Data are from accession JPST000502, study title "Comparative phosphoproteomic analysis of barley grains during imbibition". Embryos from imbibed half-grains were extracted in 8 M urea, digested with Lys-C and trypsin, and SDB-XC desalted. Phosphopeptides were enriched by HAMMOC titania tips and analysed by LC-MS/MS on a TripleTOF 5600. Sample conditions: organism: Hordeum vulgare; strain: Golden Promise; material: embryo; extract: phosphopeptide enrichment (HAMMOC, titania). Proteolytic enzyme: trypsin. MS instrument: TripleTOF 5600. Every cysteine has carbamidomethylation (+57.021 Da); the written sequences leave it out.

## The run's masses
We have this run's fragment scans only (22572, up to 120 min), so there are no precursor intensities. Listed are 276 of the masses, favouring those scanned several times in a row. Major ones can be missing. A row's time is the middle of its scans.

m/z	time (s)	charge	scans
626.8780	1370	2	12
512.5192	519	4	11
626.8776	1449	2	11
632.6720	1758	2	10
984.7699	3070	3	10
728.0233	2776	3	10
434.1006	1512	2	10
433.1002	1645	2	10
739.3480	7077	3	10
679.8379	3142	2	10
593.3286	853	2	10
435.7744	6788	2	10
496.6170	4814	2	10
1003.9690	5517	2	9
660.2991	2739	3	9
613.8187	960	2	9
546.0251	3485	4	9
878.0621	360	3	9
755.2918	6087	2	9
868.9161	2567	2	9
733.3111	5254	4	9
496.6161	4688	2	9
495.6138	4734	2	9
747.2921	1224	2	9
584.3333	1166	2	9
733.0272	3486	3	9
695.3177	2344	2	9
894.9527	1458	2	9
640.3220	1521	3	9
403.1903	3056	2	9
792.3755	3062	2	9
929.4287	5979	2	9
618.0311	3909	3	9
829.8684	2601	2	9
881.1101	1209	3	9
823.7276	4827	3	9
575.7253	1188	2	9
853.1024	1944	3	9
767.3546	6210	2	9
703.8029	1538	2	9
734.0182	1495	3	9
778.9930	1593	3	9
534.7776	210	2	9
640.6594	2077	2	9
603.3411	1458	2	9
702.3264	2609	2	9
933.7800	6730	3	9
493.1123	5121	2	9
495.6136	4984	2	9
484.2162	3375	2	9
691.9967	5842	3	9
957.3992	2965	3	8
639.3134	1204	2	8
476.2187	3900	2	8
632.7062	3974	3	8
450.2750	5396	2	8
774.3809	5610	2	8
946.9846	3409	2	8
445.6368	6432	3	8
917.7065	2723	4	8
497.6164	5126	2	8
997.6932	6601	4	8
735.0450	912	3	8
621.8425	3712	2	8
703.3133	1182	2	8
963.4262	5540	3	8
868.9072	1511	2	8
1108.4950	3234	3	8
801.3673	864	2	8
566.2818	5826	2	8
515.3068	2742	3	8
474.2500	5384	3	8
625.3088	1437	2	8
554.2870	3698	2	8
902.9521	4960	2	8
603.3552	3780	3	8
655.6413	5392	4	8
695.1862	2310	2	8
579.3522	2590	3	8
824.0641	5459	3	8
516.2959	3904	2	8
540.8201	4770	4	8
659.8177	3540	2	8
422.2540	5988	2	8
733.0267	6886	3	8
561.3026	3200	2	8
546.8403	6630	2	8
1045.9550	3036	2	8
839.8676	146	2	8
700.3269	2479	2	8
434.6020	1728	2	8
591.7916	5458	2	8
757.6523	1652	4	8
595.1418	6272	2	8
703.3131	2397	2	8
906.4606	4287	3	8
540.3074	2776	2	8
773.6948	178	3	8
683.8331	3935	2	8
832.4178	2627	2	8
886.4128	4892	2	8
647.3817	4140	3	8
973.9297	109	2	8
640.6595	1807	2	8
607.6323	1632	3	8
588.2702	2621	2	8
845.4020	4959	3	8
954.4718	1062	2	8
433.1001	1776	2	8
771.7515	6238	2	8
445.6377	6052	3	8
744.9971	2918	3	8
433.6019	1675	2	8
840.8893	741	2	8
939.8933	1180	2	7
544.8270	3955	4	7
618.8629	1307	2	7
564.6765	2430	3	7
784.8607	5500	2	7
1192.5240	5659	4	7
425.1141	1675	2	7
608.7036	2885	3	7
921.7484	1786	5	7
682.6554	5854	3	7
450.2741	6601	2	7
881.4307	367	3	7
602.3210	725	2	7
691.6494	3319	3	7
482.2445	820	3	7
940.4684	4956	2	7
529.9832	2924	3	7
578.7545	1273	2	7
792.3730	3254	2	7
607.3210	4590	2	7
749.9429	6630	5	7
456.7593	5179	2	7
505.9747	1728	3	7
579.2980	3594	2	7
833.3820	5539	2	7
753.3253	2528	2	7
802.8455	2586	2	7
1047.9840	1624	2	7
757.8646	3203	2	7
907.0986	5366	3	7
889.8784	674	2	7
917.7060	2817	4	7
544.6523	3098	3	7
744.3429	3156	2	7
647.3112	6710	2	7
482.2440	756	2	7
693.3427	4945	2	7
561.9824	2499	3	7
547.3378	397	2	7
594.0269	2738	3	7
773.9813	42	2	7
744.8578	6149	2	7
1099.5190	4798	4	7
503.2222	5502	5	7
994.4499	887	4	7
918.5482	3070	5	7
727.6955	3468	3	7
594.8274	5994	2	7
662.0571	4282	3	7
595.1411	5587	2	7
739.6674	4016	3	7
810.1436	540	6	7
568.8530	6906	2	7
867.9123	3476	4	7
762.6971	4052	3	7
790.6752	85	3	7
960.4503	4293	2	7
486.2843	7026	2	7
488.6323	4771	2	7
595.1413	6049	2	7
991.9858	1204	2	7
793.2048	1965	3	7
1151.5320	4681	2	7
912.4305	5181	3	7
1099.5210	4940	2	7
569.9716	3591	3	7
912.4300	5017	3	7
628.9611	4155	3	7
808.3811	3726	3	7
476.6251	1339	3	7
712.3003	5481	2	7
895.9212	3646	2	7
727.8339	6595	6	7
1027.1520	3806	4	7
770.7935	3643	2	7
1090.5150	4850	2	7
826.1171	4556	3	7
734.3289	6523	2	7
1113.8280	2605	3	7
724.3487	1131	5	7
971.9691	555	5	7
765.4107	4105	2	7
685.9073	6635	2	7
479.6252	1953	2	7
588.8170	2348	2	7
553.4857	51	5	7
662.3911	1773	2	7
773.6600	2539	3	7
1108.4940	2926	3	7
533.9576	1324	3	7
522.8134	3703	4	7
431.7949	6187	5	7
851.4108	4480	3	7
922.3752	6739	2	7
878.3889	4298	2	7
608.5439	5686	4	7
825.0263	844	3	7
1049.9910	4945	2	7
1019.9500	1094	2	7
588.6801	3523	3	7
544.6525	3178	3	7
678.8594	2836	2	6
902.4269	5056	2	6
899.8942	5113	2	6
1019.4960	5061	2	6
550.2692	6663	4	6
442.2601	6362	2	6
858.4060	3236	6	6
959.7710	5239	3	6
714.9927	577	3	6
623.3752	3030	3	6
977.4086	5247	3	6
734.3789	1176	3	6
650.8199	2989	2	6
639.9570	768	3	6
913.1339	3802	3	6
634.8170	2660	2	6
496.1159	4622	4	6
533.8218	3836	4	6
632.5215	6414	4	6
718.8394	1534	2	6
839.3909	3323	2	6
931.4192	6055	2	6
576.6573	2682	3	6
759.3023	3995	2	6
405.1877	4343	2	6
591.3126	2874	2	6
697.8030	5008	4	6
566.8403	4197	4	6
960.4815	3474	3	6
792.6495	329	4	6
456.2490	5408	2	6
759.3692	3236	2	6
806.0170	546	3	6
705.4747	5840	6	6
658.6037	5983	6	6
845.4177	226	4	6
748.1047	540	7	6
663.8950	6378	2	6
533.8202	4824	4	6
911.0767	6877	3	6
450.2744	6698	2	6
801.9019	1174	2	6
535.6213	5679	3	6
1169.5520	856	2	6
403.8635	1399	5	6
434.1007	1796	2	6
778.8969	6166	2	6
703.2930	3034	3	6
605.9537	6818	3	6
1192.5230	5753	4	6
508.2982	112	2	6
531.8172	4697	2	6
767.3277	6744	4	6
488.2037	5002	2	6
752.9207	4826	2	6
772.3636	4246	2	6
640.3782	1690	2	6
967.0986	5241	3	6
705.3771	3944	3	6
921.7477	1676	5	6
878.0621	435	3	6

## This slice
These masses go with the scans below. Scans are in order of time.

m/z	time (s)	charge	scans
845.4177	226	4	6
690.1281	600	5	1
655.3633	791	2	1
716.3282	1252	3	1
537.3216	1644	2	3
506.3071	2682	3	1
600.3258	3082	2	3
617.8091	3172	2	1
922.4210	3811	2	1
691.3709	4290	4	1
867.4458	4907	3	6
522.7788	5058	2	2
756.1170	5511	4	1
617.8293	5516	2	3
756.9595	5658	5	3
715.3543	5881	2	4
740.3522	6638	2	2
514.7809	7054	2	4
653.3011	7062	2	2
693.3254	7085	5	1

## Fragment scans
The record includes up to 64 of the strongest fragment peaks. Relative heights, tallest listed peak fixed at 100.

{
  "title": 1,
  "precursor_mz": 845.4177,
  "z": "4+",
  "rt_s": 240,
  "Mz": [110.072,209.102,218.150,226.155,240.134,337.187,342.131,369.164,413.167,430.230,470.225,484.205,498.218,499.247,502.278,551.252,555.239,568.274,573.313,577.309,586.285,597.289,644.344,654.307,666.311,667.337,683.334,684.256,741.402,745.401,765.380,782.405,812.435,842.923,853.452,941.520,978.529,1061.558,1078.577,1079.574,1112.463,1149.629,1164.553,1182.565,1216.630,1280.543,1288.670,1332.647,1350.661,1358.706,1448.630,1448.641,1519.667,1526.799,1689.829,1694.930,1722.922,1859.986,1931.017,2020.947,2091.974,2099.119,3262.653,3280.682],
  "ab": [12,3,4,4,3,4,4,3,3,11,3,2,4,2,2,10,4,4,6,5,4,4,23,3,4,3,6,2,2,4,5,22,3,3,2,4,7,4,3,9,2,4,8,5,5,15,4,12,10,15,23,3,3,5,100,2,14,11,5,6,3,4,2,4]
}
Plausible peptides:
  KPEDAAAVPVTHAAPAPVHAPAPAAEEVSS(ph)PDAK | 90%
  KPEDAAAVPVTHAAPAPVHAPAPAAEEVS(ph)SPDAK | 10%
The fragments leave the site open.
Interpreted peaks (top candidate): 110.072 -> imm(H); 209.102 -> int(HA); 218.150 -> y2; 226.155 -> b2; 240.134 -> int(AAP); 337.187 -> b3-H2O; 342.131 -> int(PED); 413.167 -> int(PEDA); 430.230 -> y4; 470.225 -> b4; 484.205 -> int(PEDAA); 498.218 -> int(PAAEE); 499.247 -> y5-H3PO4; 502.278 -> int(PAPVH); 555.239 -> int(PEDAAA); 573.313 -> int(PAPVHA); 577.309 -> int(PVTHAA); 586.285 -> y6-H3PO4; 597.289 -> int(PAAEEV); 644.344 -> b13++; 666.311 -> b7-NH3; 683.334 -> b7; 684.256 -> y6; 765.380 -> b8-NH3; 782.405 -> b8; 812.435 -> b17++; 853.452 -> b18-NH3++; 978.529 -> b10; 1061.558 -> b11-H2O; 1079.574 -> b11; 1112.463 -> y10; 1182.565 -> y12-H3PO4; 1216.630 -> b12; 1280.543 -> y12; 1350.661 -> y14-H3PO4; 1358.706 -> b14; 1448.630 -> y14; 1519.667 -> y15; 1526.799 -> b16; 1689.829 -> precursor++; 1694.930 -> a18; 1722.922 -> b18; 1859.986 -> b19; 1931.017 -> b20; 2020.947 -> y20; 2091.974 -> y21; 2099.119 -> b22

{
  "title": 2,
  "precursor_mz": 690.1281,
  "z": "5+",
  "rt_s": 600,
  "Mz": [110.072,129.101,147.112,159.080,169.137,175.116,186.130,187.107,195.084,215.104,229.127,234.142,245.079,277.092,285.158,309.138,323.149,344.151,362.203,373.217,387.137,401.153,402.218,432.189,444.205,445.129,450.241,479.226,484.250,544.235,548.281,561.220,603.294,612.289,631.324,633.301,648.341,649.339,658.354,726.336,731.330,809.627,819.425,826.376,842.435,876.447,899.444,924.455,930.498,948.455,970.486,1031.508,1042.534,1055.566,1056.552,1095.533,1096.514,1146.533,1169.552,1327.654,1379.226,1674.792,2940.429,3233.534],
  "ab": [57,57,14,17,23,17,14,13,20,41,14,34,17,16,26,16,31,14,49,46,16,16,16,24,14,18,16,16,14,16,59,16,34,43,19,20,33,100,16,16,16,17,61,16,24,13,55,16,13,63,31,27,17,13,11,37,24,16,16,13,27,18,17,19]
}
Plausible peptides:
  VDEYGNPVAGHGVGTGMGAHGGVGTGAAAGGHFQPTR | 90%
Interpreted peaks: 110.072 -> imm(H); 175.116 -> y1; 187.107 -> a2; 215.104 -> b2; 323.149 -> int(AGHG); 344.151 -> b3; 373.217 -> y3; 484.250 -> y4-NH3; 548.281 -> y11-NH3++; 631.324 -> y5-NH3; 648.341 -> y5; 726.336 -> b24+++; 826.376 -> b28+++; 842.435 -> y7; 899.444 -> y8; 970.486 -> y9; 1095.533 -> y11-NH3; 1327.654 -> y14; 2940.429 -> y33
Likely interfering peptide: GVQM(ox)EGLTWGASK (2+, m/z 690.33): 147.112 -> y1; 285.158 -> b3; 362.203 -> y4; 432.189 -> b4; 1146.533 -> b11

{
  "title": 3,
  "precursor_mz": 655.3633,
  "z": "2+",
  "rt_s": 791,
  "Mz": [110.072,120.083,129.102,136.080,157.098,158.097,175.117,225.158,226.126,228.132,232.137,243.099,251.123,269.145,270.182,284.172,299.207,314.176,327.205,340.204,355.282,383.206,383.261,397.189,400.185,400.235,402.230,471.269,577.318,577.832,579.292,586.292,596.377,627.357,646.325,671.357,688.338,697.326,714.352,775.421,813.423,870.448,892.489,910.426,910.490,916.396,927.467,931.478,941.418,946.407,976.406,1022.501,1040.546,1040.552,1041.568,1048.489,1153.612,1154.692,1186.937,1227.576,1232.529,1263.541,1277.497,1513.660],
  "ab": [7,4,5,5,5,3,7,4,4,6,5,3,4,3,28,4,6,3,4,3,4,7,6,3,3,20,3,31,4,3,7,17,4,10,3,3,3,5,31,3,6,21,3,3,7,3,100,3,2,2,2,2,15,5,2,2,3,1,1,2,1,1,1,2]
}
Plausible peptides:
  GVLLGGVQDAPAGR | 99%
Interpreted peaks: 129.102 -> a2; 157.098 -> b2; 175.117 -> y1; 228.132 -> int(VQ); 232.137 -> y2; 270.182 -> b3; 327.205 -> int(LGGV); 383.206 -> y4-NH3; 383.261 -> b4; 400.185 -> int(GVQD); 400.235 -> y4; 471.269 -> y5; 577.318 -> y12++; 586.292 -> y6; 596.377 -> b7; 697.326 -> y7-NH3; 714.352 -> y7; 813.423 -> y8; 870.448 -> y9; 892.489 -> b10-H2O; 910.426 -> y10-NH3; 910.490 -> b10; 927.467 -> y10; 1040.546 -> y11; 1153.612 -> y12

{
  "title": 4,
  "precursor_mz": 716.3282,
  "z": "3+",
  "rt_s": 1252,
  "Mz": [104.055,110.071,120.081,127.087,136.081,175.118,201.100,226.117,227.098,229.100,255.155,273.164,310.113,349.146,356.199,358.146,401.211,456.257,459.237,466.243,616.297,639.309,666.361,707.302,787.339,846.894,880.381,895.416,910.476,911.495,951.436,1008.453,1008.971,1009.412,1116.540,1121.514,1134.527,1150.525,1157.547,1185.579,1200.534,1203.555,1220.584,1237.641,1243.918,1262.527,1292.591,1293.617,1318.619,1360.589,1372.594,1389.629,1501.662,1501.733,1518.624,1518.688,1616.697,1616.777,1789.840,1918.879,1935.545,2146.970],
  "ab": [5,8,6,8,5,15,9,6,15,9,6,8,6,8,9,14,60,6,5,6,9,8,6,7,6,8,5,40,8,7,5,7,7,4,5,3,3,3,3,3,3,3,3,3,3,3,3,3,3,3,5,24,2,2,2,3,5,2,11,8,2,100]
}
Plausible peptides:
  MPEPGTEQYAELERDPER | 90%
Interpreted peaks: 104.055 -> imm(M); 175.118 -> y1; 229.100 -> b2; 358.146 -> b3; 401.211 -> y3; 639.309 -> y10++; 846.894 -> y14++; 895.416 -> y15++; 951.436 -> y16-NH3++; 1008.453 -> y17++; 1789.840 -> y15; 1918.879 -> y16; 2146.970 -> precursor

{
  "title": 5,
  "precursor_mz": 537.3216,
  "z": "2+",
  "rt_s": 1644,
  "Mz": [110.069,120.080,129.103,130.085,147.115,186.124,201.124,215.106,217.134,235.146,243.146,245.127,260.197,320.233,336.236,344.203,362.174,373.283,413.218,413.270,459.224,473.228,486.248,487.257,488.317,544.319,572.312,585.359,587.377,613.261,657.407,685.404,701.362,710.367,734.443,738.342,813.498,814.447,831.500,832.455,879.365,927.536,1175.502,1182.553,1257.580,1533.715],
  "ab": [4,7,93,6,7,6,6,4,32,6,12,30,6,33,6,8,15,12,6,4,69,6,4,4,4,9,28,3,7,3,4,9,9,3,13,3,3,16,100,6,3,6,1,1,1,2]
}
Plausible peptides:
  GGKPFVDILK | 99%
Interpreted peaks: 120.080 -> imm(F); 129.103 -> y1-H2O; 130.085 -> y1-NH3; 147.115 -> y1; 243.146 -> b3; 260.197 -> y2; 362.174 -> int(FVD); 373.283 -> y3; 459.224 -> int(PFVD); 488.317 -> y4; 572.312 -> int(PFVDI); 587.377 -> y5; 701.362 -> b7; 734.443 -> y6; 813.498 -> y7-H2O; 814.447 -> b8; 831.500 -> y7; 927.536 -> b9

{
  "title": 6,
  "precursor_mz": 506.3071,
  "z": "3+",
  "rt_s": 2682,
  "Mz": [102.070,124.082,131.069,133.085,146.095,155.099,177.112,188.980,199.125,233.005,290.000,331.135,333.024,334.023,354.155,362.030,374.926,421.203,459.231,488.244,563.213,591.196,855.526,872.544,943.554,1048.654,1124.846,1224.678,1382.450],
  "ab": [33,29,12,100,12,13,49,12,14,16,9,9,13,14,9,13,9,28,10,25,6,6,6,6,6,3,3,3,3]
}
Plausible peptides: no peptide assigned

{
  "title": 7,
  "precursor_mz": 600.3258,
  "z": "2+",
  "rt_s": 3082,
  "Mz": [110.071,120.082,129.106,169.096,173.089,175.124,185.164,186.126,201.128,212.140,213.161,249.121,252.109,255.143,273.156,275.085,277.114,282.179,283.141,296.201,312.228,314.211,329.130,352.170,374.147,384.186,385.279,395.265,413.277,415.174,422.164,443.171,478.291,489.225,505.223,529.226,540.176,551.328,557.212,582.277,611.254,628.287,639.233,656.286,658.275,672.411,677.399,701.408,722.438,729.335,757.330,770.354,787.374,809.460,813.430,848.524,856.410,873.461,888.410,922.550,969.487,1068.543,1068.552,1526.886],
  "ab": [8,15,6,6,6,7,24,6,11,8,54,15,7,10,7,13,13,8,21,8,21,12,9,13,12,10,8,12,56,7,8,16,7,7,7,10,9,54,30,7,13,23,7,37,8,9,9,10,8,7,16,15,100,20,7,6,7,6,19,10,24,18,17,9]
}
Plausible peptides:
  VLVTPGQCNVL | 99%
Interpreted peaks: 185.164 -> a2; 213.161 -> b2; 283.141 -> int(PGQ); 312.228 -> b3; 314.211 -> int(LVT); 384.186 -> int(TPGQ); 385.279 -> a4; 395.265 -> b4-H2O; 413.277 -> b4; 443.171 -> int(PGQC); 557.212 -> int(PGQCN); 656.286 -> int(PGQCNV); 677.399 -> b7-H2O; 770.354 -> y7-NH3; 787.374 -> y7; 888.410 -> y8; 969.487 -> b9; 1068.552 -> b10

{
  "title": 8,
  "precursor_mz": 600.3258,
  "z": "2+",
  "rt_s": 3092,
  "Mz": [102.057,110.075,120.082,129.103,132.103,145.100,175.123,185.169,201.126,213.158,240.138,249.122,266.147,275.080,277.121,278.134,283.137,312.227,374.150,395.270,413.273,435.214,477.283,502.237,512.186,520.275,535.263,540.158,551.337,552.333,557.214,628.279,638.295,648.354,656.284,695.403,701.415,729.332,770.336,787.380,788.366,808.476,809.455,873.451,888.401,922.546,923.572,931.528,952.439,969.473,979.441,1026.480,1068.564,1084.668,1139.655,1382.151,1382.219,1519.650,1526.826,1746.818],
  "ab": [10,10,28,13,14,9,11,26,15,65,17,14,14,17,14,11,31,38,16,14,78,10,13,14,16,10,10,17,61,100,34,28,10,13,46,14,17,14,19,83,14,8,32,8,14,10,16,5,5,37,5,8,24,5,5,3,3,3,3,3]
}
Same precursor as scan 7 and at about the same time. Shared peaks include scan 7's b2, b3, b4, b9, b10 and y7.
Plausible peptides:
  VLVTPGQCNVL | 99%
Interpreted peaks: 132.103 -> y1; 213.158 -> b2; 283.137 -> int(PGQ); 312.227 -> b3; 374.150 -> int(CNV); 395.270 -> b4-H2O; 413.273 -> b4; 557.214 -> int(PGQCN); 656.284 -> int(PGQCNV); 695.403 -> b7; 770.336 -> y7-NH3; 787.380 -> y7; 952.439 -> b9-NH3; 969.473 -> b9; 1068.564 -> b10

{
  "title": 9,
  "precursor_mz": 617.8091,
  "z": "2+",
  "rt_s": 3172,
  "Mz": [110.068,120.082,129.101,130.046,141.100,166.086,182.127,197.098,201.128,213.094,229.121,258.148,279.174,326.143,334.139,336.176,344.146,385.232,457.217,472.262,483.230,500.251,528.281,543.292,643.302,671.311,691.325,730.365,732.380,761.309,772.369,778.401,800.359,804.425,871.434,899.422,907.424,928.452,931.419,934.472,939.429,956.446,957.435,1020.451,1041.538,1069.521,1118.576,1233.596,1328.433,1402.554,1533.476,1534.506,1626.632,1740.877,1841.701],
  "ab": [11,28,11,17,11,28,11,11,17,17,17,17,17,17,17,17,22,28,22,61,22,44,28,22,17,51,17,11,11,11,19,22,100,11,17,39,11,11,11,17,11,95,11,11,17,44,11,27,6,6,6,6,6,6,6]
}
Plausible peptides:
  RLDDGNEVGLF | 99%
Interpreted peaks: 120.082 -> imm(F); 166.086 -> y1; 279.174 -> y2; 344.146 -> int(LDD); 500.251 -> b4; 671.311 -> b6; 800.359 -> b7; 871.434 -> a8; 899.422 -> b8; 928.452 -> a9; 939.429 -> b9-NH3; 956.446 -> b9; 1041.538 -> a10; 1069.521 -> b10

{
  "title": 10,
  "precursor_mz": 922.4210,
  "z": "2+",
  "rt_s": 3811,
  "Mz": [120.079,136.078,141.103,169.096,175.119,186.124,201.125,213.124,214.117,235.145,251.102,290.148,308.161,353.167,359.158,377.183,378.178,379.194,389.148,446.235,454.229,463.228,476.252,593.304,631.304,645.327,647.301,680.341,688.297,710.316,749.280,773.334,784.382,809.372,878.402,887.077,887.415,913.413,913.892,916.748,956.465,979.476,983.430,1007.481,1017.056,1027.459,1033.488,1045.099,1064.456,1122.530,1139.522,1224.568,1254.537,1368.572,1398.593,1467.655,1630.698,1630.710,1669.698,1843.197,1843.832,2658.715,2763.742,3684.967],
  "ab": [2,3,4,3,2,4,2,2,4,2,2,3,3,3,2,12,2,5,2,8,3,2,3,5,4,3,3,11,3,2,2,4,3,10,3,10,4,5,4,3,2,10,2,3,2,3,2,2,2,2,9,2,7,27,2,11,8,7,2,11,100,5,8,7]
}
Plausible peptides:
  NVYVNDCGLESFGVDR | 99%
Interpreted peaks: 120.079 -> imm(F); 136.078 -> imm(Y); 175.119 -> y1; 186.124 -> a2; 214.117 -> b2; 290.148 -> y2; 377.183 -> b3; 446.235 -> y4; 476.252 -> b4; 593.304 -> y5; 680.341 -> y6; 688.297 -> b6-NH3; 809.372 -> y7; 913.413 -> precursor-H2O++; 913.892 -> precursor-NH3++; 979.476 -> y9; 1139.522 -> y10; 1254.537 -> y11; 1368.572 -> y12; 1398.593 -> b12; 1467.655 -> y13; 1630.710 -> y14; 1669.698 -> b15; 1843.832 -> precursor

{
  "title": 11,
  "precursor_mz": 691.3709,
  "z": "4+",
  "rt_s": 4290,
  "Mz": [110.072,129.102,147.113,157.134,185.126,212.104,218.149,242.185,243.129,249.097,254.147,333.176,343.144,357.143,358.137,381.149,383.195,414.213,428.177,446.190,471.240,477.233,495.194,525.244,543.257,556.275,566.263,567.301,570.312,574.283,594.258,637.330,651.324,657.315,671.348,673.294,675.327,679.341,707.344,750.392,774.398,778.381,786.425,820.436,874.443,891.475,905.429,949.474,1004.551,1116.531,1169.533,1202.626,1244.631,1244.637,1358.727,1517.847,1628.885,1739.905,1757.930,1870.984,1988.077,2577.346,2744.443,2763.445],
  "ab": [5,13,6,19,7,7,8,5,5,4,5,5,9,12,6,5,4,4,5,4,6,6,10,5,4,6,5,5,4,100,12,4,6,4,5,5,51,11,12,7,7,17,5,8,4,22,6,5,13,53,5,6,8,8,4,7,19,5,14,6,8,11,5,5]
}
Plausible peptides: no peptide assigned

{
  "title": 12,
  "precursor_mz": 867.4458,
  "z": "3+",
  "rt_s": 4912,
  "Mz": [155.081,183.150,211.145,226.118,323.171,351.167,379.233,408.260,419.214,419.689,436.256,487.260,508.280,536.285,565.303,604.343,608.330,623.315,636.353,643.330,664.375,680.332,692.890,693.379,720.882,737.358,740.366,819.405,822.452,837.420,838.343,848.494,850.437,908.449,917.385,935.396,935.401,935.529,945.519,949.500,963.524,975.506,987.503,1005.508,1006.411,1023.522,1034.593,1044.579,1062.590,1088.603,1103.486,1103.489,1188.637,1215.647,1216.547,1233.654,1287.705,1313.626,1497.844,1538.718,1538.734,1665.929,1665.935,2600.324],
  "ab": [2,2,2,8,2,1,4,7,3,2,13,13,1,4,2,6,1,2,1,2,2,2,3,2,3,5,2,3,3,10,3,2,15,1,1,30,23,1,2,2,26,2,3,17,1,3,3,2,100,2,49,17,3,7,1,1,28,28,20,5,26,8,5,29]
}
Plausible peptides:
  VDALHSGGILVPGAPLPAPPSS(ph)PSQR | 85%
  VDALHSGGILVPGAPLPAPPS(ph)SPSQR | 15%
The fragments leave the site open.
Interpreted peaks (top candidate): 155.081 -> int(PG); 183.150 -> int(PL-CO); 211.145 -> int(PL); 226.118 -> int(PGA); 323.171 -> int(PGAP); 379.233 -> int(APLP); 419.214 -> y8-H3PO4++; 436.256 -> int(PGAPL); 487.260 -> y4; 536.285 -> b5; 608.330 -> y12-H3PO4++; 623.315 -> b6; 680.332 -> b7; 692.890 -> b15++; 720.882 -> y15-H3PO4++; 737.358 -> b8; 740.366 -> y7-H3PO4; 819.405 -> y16++; 822.452 -> a9; 837.420 -> y8-H3PO4; 838.343 -> y7; 850.437 -> b9; 908.449 -> y9-H3PO4; 917.385 -> y8-H2O; 935.401 -> y8; 935.529 -> a10; 945.519 -> b10-H2O; 963.524 -> b10; 1005.508 -> y10-H3PO4; 1034.593 -> a11; 1044.579 -> b11-H2O; 1062.590 -> b11; 1103.489 -> y10; 1215.647 -> y12-H3PO4; 1287.705 -> b14; 1313.626 -> y12; 1497.844 -> b16; 1538.734 -> y15; 1665.935 -> b18; 2600.324 -> precursor

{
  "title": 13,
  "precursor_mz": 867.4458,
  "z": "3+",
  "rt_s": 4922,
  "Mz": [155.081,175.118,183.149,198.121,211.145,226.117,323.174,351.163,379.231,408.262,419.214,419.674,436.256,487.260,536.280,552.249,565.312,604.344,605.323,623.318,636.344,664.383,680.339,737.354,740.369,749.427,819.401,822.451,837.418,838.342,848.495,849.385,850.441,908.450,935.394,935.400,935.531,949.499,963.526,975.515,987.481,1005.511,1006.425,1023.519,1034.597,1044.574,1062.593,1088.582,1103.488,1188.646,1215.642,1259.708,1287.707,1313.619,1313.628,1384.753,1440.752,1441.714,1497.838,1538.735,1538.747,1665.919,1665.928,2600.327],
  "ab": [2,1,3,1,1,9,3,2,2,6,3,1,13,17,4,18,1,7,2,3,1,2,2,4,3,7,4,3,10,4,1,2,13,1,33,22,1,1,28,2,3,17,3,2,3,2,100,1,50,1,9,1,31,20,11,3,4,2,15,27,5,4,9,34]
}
Same precursor as scan 12 and at about the same time. Recurring here: that scan's b18, y4, y7, y8, y10, y12, y15 and y16++.
Plausible peptides:
  VDALHSGGILVPGAPLPAPPSS(ph)PSQR | 85%
  VDALHSGGILVPGAPLPAPPS(ph)SPSQR | 10%
The fragments leave the site open.
Interpreted peaks (top candidate): 155.081 -> int(PG); 175.118 -> y1; 183.149 -> int(PL-CO); 211.145 -> int(PL); 226.117 -> int(PGA); 323.174 -> int(PGAP); 379.231 -> int(APLP); 419.214 -> y8-H3PO4++; 419.674 -> y7++; 436.256 -> int(PGAPL); 487.260 -> y4; 536.280 -> b5; 552.249 -> y10++; 623.318 -> b6; 680.339 -> b7; 737.354 -> b8; 740.369 -> y7-H3PO4; 749.427 -> b16++; 819.401 -> y16++; 837.418 -> y8-H3PO4; 838.342 -> y7; 850.441 -> b9; 908.450 -> y9-H3PO4; 935.400 -> y8; 935.531 -> a10; 963.526 -> b10; 1005.511 -> y10-H3PO4; 1006.425 -> y9; 1034.597 -> a11; 1044.574 -> b11-H2O; 1062.593 -> b11; 1103.488 -> y10; 1215.642 -> y12-H3PO4; 1259.708 -> a14; 1287.707 -> b14; 1313.628 -> y12; 1384.753 -> b15; 1440.752 -> y15-H3PO4; 1497.838 -> b16; 1538.735 -> y15; 1665.928 -> b18; 2600.327 -> precursor

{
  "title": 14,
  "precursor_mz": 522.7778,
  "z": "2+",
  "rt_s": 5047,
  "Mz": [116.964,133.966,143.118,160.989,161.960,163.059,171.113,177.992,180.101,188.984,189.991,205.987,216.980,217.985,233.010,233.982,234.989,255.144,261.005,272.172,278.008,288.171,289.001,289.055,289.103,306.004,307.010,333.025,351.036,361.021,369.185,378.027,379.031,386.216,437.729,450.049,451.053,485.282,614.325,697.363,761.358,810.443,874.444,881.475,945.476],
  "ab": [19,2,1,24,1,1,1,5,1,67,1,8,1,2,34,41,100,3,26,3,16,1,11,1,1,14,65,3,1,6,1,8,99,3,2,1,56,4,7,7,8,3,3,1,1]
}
Plausible peptides:
  VAIM(ox)EVNPR | 90%
Interpreted peaks: 143.118 -> a2; 171.113 -> b2; 255.144 -> y2-NH3; 272.172 -> y2; 369.185 -> y3-NH3; 386.216 -> y3; 437.729 -> y7++; 485.282 -> y4; 614.325 -> y5; 697.363 -> y6-CH4SO; 761.358 -> y6; 810.443 -> y7-CH4SO; 874.444 -> y7; 945.476 -> y8

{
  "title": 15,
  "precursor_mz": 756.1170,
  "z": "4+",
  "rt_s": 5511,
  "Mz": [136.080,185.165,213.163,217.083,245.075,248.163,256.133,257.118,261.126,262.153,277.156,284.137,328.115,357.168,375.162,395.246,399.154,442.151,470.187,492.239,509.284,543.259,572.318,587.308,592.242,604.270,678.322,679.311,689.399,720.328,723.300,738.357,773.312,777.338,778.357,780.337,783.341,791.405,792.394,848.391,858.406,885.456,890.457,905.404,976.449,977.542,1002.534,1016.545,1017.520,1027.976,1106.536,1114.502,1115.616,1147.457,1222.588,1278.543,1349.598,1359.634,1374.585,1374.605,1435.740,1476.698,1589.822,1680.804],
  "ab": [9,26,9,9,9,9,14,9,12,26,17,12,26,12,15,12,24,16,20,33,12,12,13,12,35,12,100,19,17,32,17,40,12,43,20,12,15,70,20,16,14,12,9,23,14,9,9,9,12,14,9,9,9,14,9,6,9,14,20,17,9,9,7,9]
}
Plausible peptides:
  IVTEFVAGQAVGQYLAPDDAAGAGGAGGDDTK | 90%
Interpreted peaks: 185.165 -> a2; 213.163 -> b2; 248.163 -> y2; 328.115 -> int(PDD); 399.154 -> int(APDD); 572.318 -> b5-H2O; 689.399 -> b6; 720.328 -> y8; 723.300 -> y17++; 777.338 -> y9; 848.391 -> y10; 905.404 -> y11; 976.449 -> y12; 1016.545 -> b10; 1115.616 -> b11; 1374.585 -> y16

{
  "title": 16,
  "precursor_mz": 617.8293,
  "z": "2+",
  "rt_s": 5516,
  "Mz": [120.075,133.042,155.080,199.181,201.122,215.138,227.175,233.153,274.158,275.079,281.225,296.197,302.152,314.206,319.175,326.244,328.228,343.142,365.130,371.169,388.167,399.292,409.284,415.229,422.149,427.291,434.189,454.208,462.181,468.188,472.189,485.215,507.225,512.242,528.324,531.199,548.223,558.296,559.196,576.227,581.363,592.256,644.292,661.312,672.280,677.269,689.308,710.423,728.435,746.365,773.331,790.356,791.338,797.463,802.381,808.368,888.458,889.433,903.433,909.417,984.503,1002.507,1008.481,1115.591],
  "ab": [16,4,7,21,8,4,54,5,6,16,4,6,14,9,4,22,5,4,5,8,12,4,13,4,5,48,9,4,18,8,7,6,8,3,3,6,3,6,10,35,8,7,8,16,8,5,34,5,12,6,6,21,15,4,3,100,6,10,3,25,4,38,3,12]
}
Plausible peptides:
  ILVTPGFCNLT | 99%
Interpreted peaks: 133.042 -> imm(C(cam)); 155.080 -> int(PG); 199.181 -> a2; 201.122 -> int(VT); 215.138 -> y2-H2O; 227.175 -> b2; 233.153 -> y2; 275.079 -> int(CN); 296.197 -> int(LVT-H2O); 302.152 -> int(PGF); 314.206 -> int(LVT); 326.244 -> b3; 365.130 -> int(GFC); 388.167 -> int(CNL); 409.284 -> b4-H2O; 422.149 -> int(FCN); 427.291 -> b4; 462.181 -> int(PGFC); 507.225 -> y4; 576.227 -> int(PGFCN); 581.363 -> b6; 689.308 -> int(PGFCNL); 710.423 -> b7-H2O; 728.435 -> b7; 790.356 -> y7-H2O; 791.338 -> y7-NH3; 808.368 -> y7; 888.458 -> b8; 909.417 -> y8; 984.503 -> b9-H2O; 1002.507 -> b9; 1008.481 -> y9; 1115.591 -> b10

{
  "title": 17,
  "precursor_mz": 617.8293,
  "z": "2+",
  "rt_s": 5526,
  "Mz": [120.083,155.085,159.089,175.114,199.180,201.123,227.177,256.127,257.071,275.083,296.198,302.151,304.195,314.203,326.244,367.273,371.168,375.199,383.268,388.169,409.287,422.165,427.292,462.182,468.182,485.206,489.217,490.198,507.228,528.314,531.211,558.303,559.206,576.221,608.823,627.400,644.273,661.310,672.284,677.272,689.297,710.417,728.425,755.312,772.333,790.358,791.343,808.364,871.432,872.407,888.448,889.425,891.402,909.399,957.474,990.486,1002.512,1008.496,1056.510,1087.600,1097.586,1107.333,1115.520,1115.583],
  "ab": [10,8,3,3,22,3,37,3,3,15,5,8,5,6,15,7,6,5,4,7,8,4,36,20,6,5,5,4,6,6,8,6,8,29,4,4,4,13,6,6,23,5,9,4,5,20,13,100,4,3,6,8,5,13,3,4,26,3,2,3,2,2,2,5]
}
Same precursor as scan 16 and at about the same time. The peaks in common include that scan's b7, b8, b9, b10, y4, y7, y8 and y9.
Plausible peptides:
  ILVTPGFCNLT | 99%
Interpreted peaks: 120.083 -> imm(F); 199.180 -> a2; 201.123 -> int(VT); 227.177 -> b2; 256.127 -> int(TPG); 275.083 -> int(CN); 302.151 -> int(PGF); 326.244 -> b3; 409.287 -> b4-H2O; 427.292 -> b4; 462.182 -> int(PGFC); 489.217 -> y4-H2O; 490.198 -> y4-NH3; 507.228 -> y4; 576.221 -> int(PGFCN); 608.823 -> precursor-H2O++; 710.417 -> b7-H2O; 728.425 -> b7; 790.358 -> y7-H2O; 791.343 -> y7-NH3; 808.364 -> y7; 888.448 -> b8; 891.402 -> y8-H2O; 909.399 -> y8; 990.486 -> y9-H2O; 1002.512 -> b9; 1008.496 -> y9; 1087.600 -> a10; 1097.586 -> b10-H2O; 1115.583 -> b10

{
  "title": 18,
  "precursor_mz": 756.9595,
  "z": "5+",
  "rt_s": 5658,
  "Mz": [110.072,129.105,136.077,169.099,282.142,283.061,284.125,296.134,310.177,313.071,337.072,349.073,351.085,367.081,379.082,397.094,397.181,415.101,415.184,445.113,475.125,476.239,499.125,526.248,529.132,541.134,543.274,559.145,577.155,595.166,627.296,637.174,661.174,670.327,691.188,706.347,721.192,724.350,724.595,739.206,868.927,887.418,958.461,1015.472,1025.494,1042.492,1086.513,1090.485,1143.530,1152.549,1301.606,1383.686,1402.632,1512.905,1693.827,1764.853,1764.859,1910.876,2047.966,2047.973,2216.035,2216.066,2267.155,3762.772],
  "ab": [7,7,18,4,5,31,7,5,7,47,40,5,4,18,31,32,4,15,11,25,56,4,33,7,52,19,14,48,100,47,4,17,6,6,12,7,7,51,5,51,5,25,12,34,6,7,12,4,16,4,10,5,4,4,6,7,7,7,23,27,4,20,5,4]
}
Plausible peptides:
  HGTAHTGPHGHHRPAAAAPADPAYTGTGAGAYPTTDKY | 90%
Interpreted peaks: 110.072 -> imm(H); 136.077 -> imm(Y); 284.125 -> int(PAD); 296.134 -> b3; 310.177 -> y2; 415.184 -> int(PTTD); 526.248 -> y4; 543.274 -> int(PTTDK); 627.296 -> y5; 706.347 -> y6-H2O; 724.350 -> y6; 887.418 -> y7; 958.461 -> y8; 1015.472 -> y9; 1086.513 -> y10; 1090.485 -> b11; 1143.530 -> y11; 1301.606 -> y13; 1402.632 -> y14; 1693.827 -> b17; 1764.853 -> b18; 2047.973 -> b21; 2216.066 -> b23

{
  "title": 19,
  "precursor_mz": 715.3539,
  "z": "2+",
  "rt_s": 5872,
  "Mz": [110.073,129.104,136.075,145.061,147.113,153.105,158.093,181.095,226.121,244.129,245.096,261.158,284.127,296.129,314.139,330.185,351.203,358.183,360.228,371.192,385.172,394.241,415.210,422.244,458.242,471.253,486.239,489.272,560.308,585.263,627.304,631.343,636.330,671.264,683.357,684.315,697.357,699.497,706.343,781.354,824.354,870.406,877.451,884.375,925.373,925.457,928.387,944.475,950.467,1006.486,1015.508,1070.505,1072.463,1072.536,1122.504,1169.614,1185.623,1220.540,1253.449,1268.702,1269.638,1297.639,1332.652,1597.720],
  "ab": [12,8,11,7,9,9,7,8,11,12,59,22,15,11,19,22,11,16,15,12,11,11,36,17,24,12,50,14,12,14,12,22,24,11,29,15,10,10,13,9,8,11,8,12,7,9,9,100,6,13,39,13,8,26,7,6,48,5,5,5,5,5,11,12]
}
Plausible peptides:
  PM(ox)LGAPTDAAEVNK | 98%
Interpreted peaks: 129.104 -> y1-H2O; 147.113 -> y1; 226.121 -> int(GAP); 244.129 -> y2-NH3; 245.096 -> b2; 261.158 -> y2; 314.139 -> int(PTD); 330.185 -> a3; 351.203 -> b4-CH4SO; 358.183 -> b3; 360.228 -> y3; 371.192 -> int(AAEV); 385.172 -> int(APTD); 415.210 -> y8-H2O++; 422.244 -> b5-CH4SO; 471.253 -> y4-H2O; 486.239 -> b5; 489.272 -> y4; 560.308 -> y5; 631.343 -> y6; 683.357 -> precursor-CH4SO++; 706.343 -> precursor-H2O++; 781.354 -> b8-H2O; 870.406 -> b9; 877.451 -> b10-CH4SO; 944.475 -> y9; 1006.486 -> b11-CH4SO; 1015.508 -> y10; 1070.505 -> b11; 1072.536 -> y11; 1185.623 -> y12; 1332.652 -> y13

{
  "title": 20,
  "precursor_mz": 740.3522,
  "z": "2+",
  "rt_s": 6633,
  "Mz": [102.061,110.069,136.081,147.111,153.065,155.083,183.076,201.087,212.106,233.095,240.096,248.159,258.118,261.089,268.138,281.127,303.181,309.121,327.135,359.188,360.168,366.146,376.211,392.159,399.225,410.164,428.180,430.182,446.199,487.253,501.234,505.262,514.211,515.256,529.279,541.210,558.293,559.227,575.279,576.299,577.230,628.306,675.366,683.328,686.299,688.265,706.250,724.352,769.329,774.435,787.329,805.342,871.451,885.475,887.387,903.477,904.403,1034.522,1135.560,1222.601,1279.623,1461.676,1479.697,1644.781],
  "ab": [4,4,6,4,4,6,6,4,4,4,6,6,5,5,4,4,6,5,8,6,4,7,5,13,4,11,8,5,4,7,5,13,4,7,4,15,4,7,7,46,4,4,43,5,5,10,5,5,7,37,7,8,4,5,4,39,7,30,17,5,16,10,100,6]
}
Plausible peptides:
  EAGSTMEVVAEQTK | 99%
Interpreted peaks: 147.111 -> y1; 183.076 -> b2-H2O; 201.087 -> b2; 233.095 -> int(TM); 240.096 -> b3-H2O; 248.159 -> y2; 261.089 -> int(ME); 327.135 -> b4-H2O; 359.188 -> y3-NH3; 399.225 -> int(EVVA); 428.180 -> b5-H2O; 487.253 -> y4-H2O; 505.262 -> y4; 558.293 -> y5-H2O; 576.299 -> y5; 577.230 -> b6; 675.366 -> y6; 688.265 -> b7-H2O; 774.435 -> y7; 787.329 -> b8-H2O; 805.342 -> b8; 885.475 -> y8-H2O; 903.477 -> y8; 904.403 -> b9; 1034.522 -> y9; 1135.560 -> y10; 1222.601 -> y11; 1279.623 -> y12; 1479.697 -> precursor

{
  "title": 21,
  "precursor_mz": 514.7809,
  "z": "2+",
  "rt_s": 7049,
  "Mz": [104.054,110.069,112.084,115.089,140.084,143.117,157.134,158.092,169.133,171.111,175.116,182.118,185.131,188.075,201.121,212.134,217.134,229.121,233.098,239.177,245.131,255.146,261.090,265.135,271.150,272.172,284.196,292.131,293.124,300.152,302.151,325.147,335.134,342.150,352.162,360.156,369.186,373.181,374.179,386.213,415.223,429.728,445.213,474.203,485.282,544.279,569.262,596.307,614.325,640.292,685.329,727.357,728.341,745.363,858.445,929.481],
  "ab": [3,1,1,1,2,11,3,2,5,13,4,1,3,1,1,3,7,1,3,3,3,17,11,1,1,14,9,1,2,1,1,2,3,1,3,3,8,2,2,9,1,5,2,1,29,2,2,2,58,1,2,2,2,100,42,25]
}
Against scan 14, the neutral mass is about 15.99 Da lighter. The peaks in common include that scan's b2, y2, y3, y4 and y5. Moved by the same mass, divided by the ion's charge: scan 14's y6 to 745.363, y7 to 858.445, y7++ to 429.728, y8 to 929.481.
Plausible peptides:
  VAIMEVNPR | 99%
Interpreted peaks: 104.054 -> imm(M); 143.117 -> a2; 158.092 -> y1-NH3; 171.111 -> b2; 175.116 -> y1; 217.134 -> int(IM-CO); 245.131 -> int(IM); 255.146 -> y2-NH3; 261.090 -> int(ME); 272.172 -> y2; 284.196 -> b3; 360.156 -> int(MEV); 369.186 -> y3-NH3; 373.181 -> y6++; 386.213 -> y3; 429.728 -> y7++; 445.213 -> int(AIME); 474.203 -> int(MEVN); 485.282 -> y4; 544.279 -> b5; 596.307 -> y5-H2O; 614.325 -> y5; 727.357 -> y6-H2O; 728.341 -> y6-NH3; 745.363 -> y6; 858.445 -> y7; 929.481 -> y8

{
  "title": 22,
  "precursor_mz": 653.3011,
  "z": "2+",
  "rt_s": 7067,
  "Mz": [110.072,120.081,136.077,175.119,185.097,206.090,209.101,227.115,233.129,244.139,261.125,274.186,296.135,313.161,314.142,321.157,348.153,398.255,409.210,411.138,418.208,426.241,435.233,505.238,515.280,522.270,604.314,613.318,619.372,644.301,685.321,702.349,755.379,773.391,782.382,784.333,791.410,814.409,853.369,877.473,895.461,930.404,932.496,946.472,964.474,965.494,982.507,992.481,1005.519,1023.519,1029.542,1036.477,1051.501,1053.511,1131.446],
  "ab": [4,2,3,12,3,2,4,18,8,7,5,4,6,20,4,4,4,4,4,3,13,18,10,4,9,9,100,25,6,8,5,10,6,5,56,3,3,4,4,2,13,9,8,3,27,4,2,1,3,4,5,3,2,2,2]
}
Plausible peptides:
  SRS(ph)LPYSPYR | 99%
Interpreted peaks: 136.077 -> imm(Y); 175.119 -> y1; 227.115 -> b2-NH3; 244.139 -> b2; 313.161 -> b3-H3PO4; 321.157 -> y2-NH3; 348.153 -> int(PYS); 411.138 -> b3; 418.208 -> y3-NH3; 426.241 -> b4-H3PO4; 435.233 -> y3; 505.238 -> y4-NH3; 522.270 -> y4; 604.314 -> precursor-H3PO4++; 644.301 -> precursor-H2O++; 685.321 -> y5; 773.391 -> b7-H3PO4; 782.382 -> y6; 784.333 -> b6; 853.369 -> b7-H2O; 895.461 -> y7; 964.474 -> y8-H3PO4

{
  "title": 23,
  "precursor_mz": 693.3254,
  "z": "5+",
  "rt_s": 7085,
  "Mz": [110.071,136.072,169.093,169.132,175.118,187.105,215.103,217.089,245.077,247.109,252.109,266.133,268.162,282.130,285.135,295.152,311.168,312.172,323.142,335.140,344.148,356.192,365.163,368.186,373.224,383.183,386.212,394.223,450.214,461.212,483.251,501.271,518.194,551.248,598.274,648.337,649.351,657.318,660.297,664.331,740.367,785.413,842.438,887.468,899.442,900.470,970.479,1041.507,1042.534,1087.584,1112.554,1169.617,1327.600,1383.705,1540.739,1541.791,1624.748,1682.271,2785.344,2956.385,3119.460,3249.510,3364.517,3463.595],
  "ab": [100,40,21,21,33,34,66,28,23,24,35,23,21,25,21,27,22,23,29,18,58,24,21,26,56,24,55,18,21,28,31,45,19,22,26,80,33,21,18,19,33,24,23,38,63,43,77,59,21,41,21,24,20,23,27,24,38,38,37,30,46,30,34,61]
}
Against scan 2, the neutral mass is about 15.99 Da heavier. The peaks in common include scan 2's b2, b3, y1, y3, y5, y7, y8 and y9. Shifted by that mass: that scan's y33 to 2956.385.
Plausible peptides:
  VDEYGNPVAGHGVGTGM(ox)GAHGGVGTGAAAGGHFQPTR | 90%
Interpreted peaks: 110.071 -> imm(H); 175.118 -> y1; 187.105 -> a2; 215.103 -> b2; 245.077 -> int(DE); 252.109 -> int(GHG); 268.162 -> int(PVA); 285.135 -> int(HF); 311.168 -> int(NPV); 323.142 -> int(AGHG); 344.148 -> b3; 356.192 -> y3-NH3; 373.224 -> y3; 501.271 -> y4; 648.337 -> y5; 664.331 -> y14++; 785.413 -> y6; 842.438 -> y7; 899.442 -> y8; 970.479 -> y9; 1041.507 -> y10; 1112.554 -> y11; 1540.739 -> y17; 1624.748 -> y35++; 1682.271 -> y36++; 2785.344 -> y31; 2956.385 -> y33; 3119.460 -> y34

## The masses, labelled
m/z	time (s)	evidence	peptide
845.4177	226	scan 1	KPEDAAAVPVTHAAPAPVHAPAPAAEEVSS(ph)PDAK (site uncertain)
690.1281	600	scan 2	VDEYGNPVAGHGVGTGMGAHGGVGTGAAAGGHFQPTR
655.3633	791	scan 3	GVLLGGVQDAPAGR
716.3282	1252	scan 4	MPEPGTEQYAELERDPER
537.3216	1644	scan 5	GGKPFVDILK
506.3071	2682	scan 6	unknown
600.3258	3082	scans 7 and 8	VLVTPGQCNVL
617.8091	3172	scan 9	RLDDGNEVGLF
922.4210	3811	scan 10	NVYVNDCGLESFGVDR
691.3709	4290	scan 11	unknown
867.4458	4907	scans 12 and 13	VDALHSGGILVPGAPLPAPPSS(ph)PSQR (site uncertain)
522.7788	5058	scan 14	VAIM(ox)EVNPR
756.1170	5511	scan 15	IVTEFVAGQAVGQYLAPDDAAGAGGAGGDDTK
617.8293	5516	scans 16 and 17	ILVTPGFCNLT
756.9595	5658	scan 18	HGTAHTGPHGHHRPAAAAPADPAYTGTGAGAYPTTDKY
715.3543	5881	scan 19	PM(ox)LGAPTDAAEVNK
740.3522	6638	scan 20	EAGSTMEVVAEQTK
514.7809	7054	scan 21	VAIMEVNPR
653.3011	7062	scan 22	SRS(ph)LPYSPYR
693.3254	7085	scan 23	VDEYGNPVAGHGVGTGM(ox)GAHGGVGTGAAAGGHFQPTR